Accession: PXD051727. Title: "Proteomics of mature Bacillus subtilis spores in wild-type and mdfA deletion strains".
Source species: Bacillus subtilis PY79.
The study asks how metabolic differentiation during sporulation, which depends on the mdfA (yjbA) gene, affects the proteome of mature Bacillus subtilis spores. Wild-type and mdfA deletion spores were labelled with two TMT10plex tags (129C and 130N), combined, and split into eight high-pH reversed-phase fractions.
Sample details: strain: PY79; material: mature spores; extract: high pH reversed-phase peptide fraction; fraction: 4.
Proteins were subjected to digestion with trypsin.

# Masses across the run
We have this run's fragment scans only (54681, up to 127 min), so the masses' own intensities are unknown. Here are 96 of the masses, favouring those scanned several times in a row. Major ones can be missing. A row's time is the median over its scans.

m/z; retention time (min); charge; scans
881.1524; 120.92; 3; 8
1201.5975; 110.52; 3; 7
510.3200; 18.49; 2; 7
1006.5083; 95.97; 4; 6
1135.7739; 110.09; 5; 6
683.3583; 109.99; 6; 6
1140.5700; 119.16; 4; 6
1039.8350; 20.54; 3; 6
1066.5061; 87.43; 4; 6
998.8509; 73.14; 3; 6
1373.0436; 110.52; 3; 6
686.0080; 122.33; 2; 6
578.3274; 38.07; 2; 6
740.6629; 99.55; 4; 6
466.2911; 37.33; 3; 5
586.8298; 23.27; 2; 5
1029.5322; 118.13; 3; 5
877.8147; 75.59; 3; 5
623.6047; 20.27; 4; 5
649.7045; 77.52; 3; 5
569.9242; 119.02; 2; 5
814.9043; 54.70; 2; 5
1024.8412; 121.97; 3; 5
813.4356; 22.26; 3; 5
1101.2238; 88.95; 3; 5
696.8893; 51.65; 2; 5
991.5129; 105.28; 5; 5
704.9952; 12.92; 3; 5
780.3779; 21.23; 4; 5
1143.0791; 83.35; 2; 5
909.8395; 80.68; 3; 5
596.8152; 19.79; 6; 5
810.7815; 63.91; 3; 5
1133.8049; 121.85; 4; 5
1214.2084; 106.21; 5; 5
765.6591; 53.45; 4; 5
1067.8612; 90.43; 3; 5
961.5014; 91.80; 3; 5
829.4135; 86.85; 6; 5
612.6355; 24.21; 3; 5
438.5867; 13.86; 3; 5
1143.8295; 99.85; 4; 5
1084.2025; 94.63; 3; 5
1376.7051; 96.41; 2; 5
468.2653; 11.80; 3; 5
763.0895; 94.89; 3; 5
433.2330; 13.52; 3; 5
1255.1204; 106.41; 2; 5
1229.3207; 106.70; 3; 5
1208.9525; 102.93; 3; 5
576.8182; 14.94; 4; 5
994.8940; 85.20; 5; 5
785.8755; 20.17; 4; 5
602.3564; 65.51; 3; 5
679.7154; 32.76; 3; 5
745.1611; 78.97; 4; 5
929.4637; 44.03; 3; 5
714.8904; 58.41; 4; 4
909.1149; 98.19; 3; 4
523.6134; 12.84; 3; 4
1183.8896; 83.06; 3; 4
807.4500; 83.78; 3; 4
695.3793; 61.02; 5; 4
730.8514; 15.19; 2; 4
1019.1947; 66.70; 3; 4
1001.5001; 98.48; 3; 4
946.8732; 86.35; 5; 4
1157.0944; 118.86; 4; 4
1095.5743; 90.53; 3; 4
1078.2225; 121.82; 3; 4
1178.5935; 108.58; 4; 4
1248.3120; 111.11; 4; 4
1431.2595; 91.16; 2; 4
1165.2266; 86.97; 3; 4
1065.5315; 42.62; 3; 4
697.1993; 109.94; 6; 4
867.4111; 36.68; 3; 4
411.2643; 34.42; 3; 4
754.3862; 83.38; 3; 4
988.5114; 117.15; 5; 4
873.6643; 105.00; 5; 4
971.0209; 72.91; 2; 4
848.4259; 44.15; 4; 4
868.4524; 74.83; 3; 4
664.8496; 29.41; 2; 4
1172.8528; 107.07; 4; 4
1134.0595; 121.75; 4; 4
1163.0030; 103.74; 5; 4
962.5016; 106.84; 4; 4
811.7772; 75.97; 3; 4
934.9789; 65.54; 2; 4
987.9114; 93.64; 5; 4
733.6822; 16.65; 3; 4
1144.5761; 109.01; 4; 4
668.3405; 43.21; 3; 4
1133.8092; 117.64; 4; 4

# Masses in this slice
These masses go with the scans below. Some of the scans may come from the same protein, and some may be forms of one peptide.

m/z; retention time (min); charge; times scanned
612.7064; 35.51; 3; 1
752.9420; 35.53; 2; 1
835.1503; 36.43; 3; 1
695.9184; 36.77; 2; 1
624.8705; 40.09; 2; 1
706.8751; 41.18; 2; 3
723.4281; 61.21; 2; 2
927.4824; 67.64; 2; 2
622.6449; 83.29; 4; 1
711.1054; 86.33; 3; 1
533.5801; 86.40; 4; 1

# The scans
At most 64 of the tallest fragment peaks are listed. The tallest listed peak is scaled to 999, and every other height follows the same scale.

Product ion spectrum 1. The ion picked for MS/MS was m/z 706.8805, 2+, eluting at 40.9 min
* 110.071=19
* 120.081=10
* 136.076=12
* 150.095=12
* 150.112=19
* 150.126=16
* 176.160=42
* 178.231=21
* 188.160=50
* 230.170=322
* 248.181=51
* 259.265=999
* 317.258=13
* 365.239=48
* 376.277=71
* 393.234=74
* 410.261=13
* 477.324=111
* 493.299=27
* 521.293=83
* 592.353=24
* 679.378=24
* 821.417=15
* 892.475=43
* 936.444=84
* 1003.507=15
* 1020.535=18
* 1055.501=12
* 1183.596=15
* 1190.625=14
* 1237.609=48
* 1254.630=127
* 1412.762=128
Fragment matches:
136.076 Y immonium
230.170 whole tag
365.239 a1
376.277 y1
393.234 b1
477.324 y2
493.299 a2
521.293 b2
592.353 y3
679.378 a3
821.417 b4
892.475 y5
936.444 b5
1003.507 y6-NH3
1020.535 y6
1412.762 precursor
Top hit: [+229.1629]-YQWNDTK[+229.1629] - 99%
Protein: Stage V sporulation protein D (spoVD, Q03524)

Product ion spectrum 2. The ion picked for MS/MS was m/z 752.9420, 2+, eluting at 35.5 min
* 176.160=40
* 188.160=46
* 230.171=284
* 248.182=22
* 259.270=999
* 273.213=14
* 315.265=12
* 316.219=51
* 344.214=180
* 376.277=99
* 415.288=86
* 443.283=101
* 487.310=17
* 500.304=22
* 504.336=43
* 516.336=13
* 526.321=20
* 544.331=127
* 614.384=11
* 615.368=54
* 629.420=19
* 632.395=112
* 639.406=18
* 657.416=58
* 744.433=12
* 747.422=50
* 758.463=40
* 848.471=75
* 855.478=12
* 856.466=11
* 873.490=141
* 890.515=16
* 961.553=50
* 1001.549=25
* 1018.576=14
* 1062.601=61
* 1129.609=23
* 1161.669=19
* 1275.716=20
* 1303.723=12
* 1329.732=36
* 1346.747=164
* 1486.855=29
Fragment matches:
230.171 whole tag
316.219 a1
344.214 b1
376.277 y1
415.288 a2
443.283 b2
487.310 y2-NH3
504.336 y2
516.336 a3
526.321 b3-H2O
544.331 b3
614.384 y3-H2O
615.368 y3-NH3
629.420 a4
632.395 y3
639.406 b4-H2O
657.416 b4
744.433 precursor-NH3^2+
747.422 y4
758.463 b5
848.471 y5
855.478 b6-H2O
856.466 b6-NH3
873.490 b6
961.553 y6
1001.549 b7
1062.601 y7
1129.609 b8
1161.669 y8
Top hit: [+229.1629]-NVTLTDQQK[+229.1629] - 99%
Protein: Uncharacterized protein YckD (yckD, P42402)

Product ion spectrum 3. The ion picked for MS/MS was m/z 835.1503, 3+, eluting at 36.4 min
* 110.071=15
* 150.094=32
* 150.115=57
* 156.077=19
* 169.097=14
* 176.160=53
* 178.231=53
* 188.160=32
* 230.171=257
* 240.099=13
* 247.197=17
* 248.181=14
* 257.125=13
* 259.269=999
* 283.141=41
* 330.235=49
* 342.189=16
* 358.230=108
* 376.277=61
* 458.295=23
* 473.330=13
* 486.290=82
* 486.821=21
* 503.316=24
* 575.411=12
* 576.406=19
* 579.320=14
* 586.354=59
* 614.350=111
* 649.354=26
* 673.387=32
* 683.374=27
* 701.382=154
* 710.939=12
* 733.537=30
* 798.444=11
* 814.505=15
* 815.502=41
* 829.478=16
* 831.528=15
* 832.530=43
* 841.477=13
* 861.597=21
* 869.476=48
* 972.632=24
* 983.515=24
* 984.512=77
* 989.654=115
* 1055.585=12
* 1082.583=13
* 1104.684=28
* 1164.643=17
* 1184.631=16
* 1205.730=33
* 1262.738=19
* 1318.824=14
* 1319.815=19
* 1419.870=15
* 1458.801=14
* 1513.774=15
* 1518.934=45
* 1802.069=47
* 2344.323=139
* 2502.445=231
Fragment matches:
230.171 whole tag
283.141 int(PAN)
330.235 a1
358.230 b1
376.277 y1
458.295 a2
486.290 b2
486.821 y4-NH3^2+
586.354 a3
614.350 b3
673.387 a4
683.374 b4-H2O
701.382 b4
733.537 y2
841.477 a6
861.597 y3
869.476 b6
972.632 y4-NH3
983.515 b7
984.512 b7 isotope
989.654 y4
1082.583 b8
1104.684 y5
1205.730 y6
1318.824 y7
1419.870 y8
1518.934 y9
Top hit: [+229.1629]-QQQSPANVTLTDQQK[+229.1629]K[+229.1629] selected as M+2 - 85% / [+229.1629]-QQQSPAN[+0.9840]VTLTDQQK[+229.1629]K[+229.1629] selected as M+1 - 15%
The extra dalton could be deamidation or an isotope peak.
Protein: Uncharacterized protein YckD (yckD, P42402)

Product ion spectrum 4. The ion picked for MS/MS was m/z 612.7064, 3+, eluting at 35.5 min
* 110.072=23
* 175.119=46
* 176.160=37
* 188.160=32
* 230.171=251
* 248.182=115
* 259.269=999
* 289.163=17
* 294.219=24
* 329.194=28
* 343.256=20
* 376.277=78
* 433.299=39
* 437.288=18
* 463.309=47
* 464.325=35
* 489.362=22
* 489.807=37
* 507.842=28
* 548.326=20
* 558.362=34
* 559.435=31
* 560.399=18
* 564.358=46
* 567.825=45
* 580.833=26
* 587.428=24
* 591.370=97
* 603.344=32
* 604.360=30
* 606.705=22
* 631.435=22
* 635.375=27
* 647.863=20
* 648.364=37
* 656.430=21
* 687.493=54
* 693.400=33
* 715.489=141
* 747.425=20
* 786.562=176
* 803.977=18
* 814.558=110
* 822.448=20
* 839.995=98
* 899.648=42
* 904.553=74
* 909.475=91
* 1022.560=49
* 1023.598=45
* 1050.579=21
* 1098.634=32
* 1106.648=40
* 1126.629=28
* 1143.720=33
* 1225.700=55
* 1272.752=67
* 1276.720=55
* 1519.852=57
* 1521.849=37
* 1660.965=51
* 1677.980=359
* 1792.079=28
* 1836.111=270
Fragment matches:
230.171 whole tag
294.219 b1^2+
376.277 y1
463.309 y2
464.325 b4^2+
507.842 b5^2+
559.435 a1
564.358 y3
587.428 b1
606.705 precursor-H2O^3+
687.493 a2
693.400 y4
715.489 b2
786.562 a3
814.558 b3
822.448 y5
909.475 y6
1022.560 y7
1143.720 b6
1272.752 b7
1836.111 precursor
Top hit: [+229.1629]-K[+229.1629]QVISEETSK[+229.1629] - 99%
Protein: Stage V sporulation protein D (spoVD, Q03524)

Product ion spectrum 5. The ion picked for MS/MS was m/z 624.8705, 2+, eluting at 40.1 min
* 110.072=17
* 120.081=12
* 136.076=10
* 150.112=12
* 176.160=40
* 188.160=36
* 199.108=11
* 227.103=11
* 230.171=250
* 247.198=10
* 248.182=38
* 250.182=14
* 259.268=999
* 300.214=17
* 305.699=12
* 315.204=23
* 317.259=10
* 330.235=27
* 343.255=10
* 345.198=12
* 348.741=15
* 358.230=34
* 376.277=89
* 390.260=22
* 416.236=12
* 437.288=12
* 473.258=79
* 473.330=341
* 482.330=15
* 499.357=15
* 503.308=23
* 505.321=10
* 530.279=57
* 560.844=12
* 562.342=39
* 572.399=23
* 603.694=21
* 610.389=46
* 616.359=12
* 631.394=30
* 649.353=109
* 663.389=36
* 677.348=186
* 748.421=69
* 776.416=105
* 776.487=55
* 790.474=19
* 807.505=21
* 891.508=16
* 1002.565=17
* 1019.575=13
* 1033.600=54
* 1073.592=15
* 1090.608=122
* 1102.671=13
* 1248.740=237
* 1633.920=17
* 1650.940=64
Fragment matches:
120.081 F immonium
230.171 whole tag
330.235 a1
358.230 b1
376.277 y1
473.258 b2
473.330 y2
530.279 b3
572.399 y3
616.359 precursor-NH3^2+
649.353 a4
677.348 b4
748.421 a5
776.416 b5
776.487 y5
891.508 y6
1248.740 precursor
Top hit: [+229.1629]-QN[+0.9840]GFVPK[+229.1629] - 99%
Protein: Uncharacterized protein YckD (yckD, P42402)

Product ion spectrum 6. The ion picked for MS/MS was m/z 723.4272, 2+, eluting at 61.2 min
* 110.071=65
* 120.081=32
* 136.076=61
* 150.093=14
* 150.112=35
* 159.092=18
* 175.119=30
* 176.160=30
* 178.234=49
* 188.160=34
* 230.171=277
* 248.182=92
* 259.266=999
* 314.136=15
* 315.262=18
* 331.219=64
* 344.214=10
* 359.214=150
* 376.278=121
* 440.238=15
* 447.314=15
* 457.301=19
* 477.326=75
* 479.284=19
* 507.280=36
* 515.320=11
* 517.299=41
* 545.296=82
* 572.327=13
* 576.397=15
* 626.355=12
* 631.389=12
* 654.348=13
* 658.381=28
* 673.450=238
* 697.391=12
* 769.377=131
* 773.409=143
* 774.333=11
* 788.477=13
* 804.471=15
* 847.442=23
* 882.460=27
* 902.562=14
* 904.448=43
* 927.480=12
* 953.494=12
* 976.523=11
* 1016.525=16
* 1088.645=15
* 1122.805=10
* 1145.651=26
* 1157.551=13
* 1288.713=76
Fragment matches:
159.092 W immonium
230.171 whole tag
331.219 a1
359.214 b1
376.278 y1
477.326 y2
517.299 a2
545.296 b2
576.397 y3
658.381 b3
673.450 y4
773.409 b4
788.477 y5
Top hit: [+229.1629]-EWIDPVTK[+229.1629] - 99%
Protein: Stage V sporulation protein D (spoVD, Q03524)
Likely also present: [+229.1629]-GGYFDLAPTDLGENC[+57.0215]RR/3 at m/z 724.02, with y1 175.119, b2 344.214, b3 507.280, b4 654.348, b5 769.377, b6 882.460, y7 904.448, b7 953.494

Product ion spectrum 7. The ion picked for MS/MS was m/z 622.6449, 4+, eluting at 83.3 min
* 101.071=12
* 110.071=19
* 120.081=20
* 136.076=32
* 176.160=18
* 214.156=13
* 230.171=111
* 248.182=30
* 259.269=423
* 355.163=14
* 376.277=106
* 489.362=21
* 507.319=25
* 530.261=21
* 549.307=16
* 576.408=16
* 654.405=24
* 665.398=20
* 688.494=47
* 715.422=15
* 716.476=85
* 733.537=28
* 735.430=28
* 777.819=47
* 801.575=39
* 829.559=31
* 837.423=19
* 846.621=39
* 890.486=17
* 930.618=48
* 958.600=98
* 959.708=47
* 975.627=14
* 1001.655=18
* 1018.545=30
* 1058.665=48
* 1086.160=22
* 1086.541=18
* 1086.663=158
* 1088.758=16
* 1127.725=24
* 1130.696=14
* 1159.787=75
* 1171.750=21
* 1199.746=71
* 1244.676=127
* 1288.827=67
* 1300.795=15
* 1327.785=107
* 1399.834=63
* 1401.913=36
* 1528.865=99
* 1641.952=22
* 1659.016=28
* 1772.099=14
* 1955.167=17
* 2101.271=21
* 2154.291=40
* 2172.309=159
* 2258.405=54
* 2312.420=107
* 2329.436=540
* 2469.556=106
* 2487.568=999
Fragment matches:
101.071 Q immonium
230.171 whole tag
376.277 y1
716.476 b2
733.537 y2
829.559 b3
846.621 y3
958.600 b4
959.708 y4
1058.665 a5
1086.663 b5
1088.758 y5
1159.787 y6
1171.750 a6
1199.746 b6
1288.827 y7
1399.834 b8
1401.913 y8
1528.865 b9
1641.952 b10
1659.016 y10
1772.099 y11
2487.568 precursor
Top hit: [+229.1629]-K[+229.1629]EIEQLEAEILK[+229.1629]K[+229.1629] - 99%
Protein: Uncharacterized protein YckD (yckD, P42402)

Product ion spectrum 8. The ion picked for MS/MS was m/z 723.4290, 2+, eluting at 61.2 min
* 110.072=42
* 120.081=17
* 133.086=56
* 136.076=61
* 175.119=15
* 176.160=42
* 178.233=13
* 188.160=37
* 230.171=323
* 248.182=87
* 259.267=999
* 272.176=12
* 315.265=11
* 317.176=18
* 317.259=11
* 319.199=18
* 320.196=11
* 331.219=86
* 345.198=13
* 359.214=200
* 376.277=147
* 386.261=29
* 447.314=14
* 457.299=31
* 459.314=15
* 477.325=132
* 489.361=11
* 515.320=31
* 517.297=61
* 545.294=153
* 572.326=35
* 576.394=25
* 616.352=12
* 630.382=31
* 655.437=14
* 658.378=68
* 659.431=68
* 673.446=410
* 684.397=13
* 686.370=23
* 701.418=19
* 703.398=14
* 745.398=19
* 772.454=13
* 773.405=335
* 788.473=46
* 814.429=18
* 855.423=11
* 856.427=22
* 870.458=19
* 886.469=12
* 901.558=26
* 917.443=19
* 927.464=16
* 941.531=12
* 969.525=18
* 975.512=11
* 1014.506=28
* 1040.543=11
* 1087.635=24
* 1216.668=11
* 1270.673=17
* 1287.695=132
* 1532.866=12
Same precursor as scan 6 and at about the same time. Shared peaks include scan 6's b2, b3, b4, y1, y2, y3, y4 and y5.
Fragment matches:
230.171 whole tag
331.219 a1
359.214 b1
376.277 y1
459.314 y2-H2O
477.325 y2
517.297 a2
545.294 b2
576.394 y3
630.382 a3
655.437 y4-H2O
658.378 b3
673.446 y4
773.405 b4
788.473 y5
870.458 b5
901.558 y6
941.531 a6
969.525 b6
1087.635 y7
Top hit: [+229.1629]-EWIDPVTK[+229.1629] - 90%
Protein: Stage V sporulation protein D (spoVD, Q03524)

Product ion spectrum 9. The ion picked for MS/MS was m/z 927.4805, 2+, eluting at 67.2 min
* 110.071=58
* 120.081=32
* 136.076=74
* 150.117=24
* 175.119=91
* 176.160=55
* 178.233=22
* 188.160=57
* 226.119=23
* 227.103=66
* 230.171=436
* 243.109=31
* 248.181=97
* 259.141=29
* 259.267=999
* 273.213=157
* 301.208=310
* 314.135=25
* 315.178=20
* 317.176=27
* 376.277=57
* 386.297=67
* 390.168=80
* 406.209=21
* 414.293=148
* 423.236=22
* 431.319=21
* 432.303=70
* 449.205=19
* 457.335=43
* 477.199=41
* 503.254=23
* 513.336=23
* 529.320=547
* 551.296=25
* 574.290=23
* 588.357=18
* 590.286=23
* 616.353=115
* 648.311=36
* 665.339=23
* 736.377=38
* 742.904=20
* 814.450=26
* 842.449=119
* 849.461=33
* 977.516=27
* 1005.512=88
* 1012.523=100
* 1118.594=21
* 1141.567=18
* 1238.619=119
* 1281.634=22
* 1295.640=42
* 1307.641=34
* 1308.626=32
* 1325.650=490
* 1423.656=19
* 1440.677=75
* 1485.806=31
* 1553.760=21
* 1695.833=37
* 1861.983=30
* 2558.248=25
Fragment matches:
120.081 F immonium
175.119 y1
230.171 whole tag
386.297 a2
414.293 b2
529.320 b3
588.357 a4
616.353 b4
1238.619 y9
1307.641 y10-H2O
1308.626 y10-NH3
1325.650 y10
1423.656 y11-NH3
1440.677 y11
Top hit: [+229.1629]-IADSSFFPREWNR - 35%
Protein: T7SS effector LXG polymorphic toxin (QL281_15855, A0AAQ3ENH9), if the peptide is right
Likely also present: [+229.1629]-ALNSPEYIANQFTR/2 at m/z 926.99, with y3 423.236, y4 551.296, y5 665.339, y6 736.377, y7 849.461, y8 1012.523, y9 1141.567

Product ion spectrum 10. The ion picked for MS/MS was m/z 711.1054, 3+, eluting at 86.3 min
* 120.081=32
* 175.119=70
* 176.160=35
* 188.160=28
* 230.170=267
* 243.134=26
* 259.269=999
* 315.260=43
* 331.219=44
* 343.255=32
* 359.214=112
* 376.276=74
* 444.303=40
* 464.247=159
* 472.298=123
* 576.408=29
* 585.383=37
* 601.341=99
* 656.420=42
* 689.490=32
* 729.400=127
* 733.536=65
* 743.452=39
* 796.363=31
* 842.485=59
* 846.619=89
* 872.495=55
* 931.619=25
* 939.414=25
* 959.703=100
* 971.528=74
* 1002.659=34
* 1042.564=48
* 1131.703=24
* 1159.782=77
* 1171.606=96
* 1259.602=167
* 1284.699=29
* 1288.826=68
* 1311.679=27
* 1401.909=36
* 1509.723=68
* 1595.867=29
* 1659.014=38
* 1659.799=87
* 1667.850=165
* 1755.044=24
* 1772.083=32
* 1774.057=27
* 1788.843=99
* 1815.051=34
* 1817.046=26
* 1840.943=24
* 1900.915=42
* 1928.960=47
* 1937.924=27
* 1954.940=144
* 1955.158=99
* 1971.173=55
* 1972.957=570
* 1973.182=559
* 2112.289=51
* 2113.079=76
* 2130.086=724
Fragment matches:
230.170 whole tag
331.219 a1
359.214 b1
376.276 y1
444.303 a2
472.298 b2
601.341 b3
729.400 b4
733.536 y2
842.485 b5
846.619 y3
959.703 y4
971.528 b6
1042.564 b7
1159.782 y6
1171.606 b8
1284.699 b9
1288.826 y7
1401.909 y8
1659.014 y10
1755.044 b11
1772.083 y11
Top hit: [+229.1629]-EIEQLEAEILK[+229.1629]K[+229.1629] selected as M+1 - 99%
Protein: Uncharacterized protein YckD (yckD, P42402)

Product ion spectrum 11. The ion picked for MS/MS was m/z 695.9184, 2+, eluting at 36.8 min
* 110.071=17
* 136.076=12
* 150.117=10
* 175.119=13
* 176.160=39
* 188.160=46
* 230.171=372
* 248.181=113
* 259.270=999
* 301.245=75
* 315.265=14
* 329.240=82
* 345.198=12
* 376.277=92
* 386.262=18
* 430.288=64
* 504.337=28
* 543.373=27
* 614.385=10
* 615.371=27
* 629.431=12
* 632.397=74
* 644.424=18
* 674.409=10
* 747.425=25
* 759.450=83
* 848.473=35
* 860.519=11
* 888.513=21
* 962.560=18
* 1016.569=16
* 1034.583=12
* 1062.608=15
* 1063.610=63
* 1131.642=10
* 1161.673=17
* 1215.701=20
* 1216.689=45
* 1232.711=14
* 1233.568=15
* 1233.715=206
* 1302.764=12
Relative to scan 2, the neutral mass is about 114.05 Da lighter. The peaks in common include scan 2's y1, y2, y3, y4, y5 and y7. Moved by the same mass: scan 2's b2 to 329.240 (b1 here), b3 to 430.288 (b2 here), b4 to 543.373 (b3 here), b5 to 644.424 (b4 here), b6 to 759.450 (b5 here).
Fragment matches:
230.171 whole tag
301.245 a1
329.240 b1
376.277 y1
430.288 b2
504.337 y2
543.373 b3
614.385 y3-H2O
615.371 y3-NH3
632.397 y3
644.424 b4
747.425 y4
759.450 b5
848.473 y5
1062.608 y7
Top hit: [+229.1629]-VTLTDQQK[+229.1629] - 99%
Protein: Uncharacterized protein YckD (yckD, P42402)

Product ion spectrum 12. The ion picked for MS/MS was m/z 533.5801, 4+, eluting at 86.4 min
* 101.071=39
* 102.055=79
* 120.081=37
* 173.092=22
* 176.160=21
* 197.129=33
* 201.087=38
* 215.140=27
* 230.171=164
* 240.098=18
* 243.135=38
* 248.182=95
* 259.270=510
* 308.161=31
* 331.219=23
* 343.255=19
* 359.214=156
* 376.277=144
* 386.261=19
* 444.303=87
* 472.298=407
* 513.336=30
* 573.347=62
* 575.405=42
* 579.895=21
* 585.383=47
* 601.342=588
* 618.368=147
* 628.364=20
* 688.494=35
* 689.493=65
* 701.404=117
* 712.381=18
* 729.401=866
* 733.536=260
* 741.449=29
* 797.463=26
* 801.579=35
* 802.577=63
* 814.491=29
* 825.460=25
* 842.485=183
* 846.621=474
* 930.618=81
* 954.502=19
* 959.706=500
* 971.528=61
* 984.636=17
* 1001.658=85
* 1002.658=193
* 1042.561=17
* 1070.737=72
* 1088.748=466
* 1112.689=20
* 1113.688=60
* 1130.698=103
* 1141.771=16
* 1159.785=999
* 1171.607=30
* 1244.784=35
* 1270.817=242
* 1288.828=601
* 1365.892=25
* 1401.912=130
Fragment matches:
101.071 Q immonium
102.055 E immonium
173.092 int(EA-CO)
201.087 int(EA)
215.140 int(IE-CO)
230.171 whole tag
243.135 int(IE)
331.219 a1
359.214 b1
376.277 y1
444.303 a2
472.298 b2
573.347 a3
601.342 b3
701.404 a4
729.401 b4
733.536 y2
814.491 a5
825.460 b5-NH3
842.485 b5
846.621 y3
954.502 b6-NH3
959.706 y4
971.528 b6
1042.561 b7
1070.737 y5-H2O
1088.748 y5
1141.771 y6-H2O
1159.785 y6
1171.607 b8
1270.817 y7-H2O
1288.828 y7
1401.912 y8
Top hit: [+229.1629]-EIEQLEAEILK[+229.1629]K[+229.1629] selected as M+1 - 99%
Protein: Uncharacterized protein YckD (yckD, P42402)

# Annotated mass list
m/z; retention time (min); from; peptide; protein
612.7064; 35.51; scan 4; [+229.1629]-K[+229.1629]QVISEETSK[+229.1629]; spoVD
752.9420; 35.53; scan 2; [+229.1629]-NVTLTDQQK[+229.1629]; yckD
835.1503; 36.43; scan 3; [+229.1629]-QQQSPANVTLTDQQK[+229.1629]K[+229.1629] selected as M+2; yckD
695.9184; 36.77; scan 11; [+229.1629]-VTLTDQQK[+229.1629]; yckD
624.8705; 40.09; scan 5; [+229.1629]-QN[+0.9840]GFVPK[+229.1629]; yckD
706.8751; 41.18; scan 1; [+229.1629]-YQWNDTK[+229.1629]; spoVD
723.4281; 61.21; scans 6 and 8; [+229.1629]-EWIDPVTK[+229.1629]; spoVD
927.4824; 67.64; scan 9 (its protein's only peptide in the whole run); [+229.1629]-IADSSFFPREWNR (only a guess); T7SS effector LXG polymorphic toxin (A0AAQ3ENH9), if the peptide is right (rests on one peptide)
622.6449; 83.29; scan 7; [+229.1629]-K[+229.1629]EIEQLEAEILK[+229.1629]K[+229.1629]; yckD
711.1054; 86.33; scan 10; [+229.1629]-EIEQLEAEILK[+229.1629]K[+229.1629] selected as M+1; yckD
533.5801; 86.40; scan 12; [+229.1629]-EIEQLEAEILK[+229.1629]K[+229.1629] selected as M+1; yckD

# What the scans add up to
- Scans 1, 4, 6 and 8: 3 peptides of Stage V sporulation protein D (spoVD, Q03524). These scans cover residues 440-447, 459-468 and 576-582 of its 646 residues.
- Scans 2, 3, 5, 7, 10, 11 and 12: 6 peptides of Uncharacterized protein YckD (yckD, P42402). These scans cover residues 30-57 and 92-98 of its 110 residues.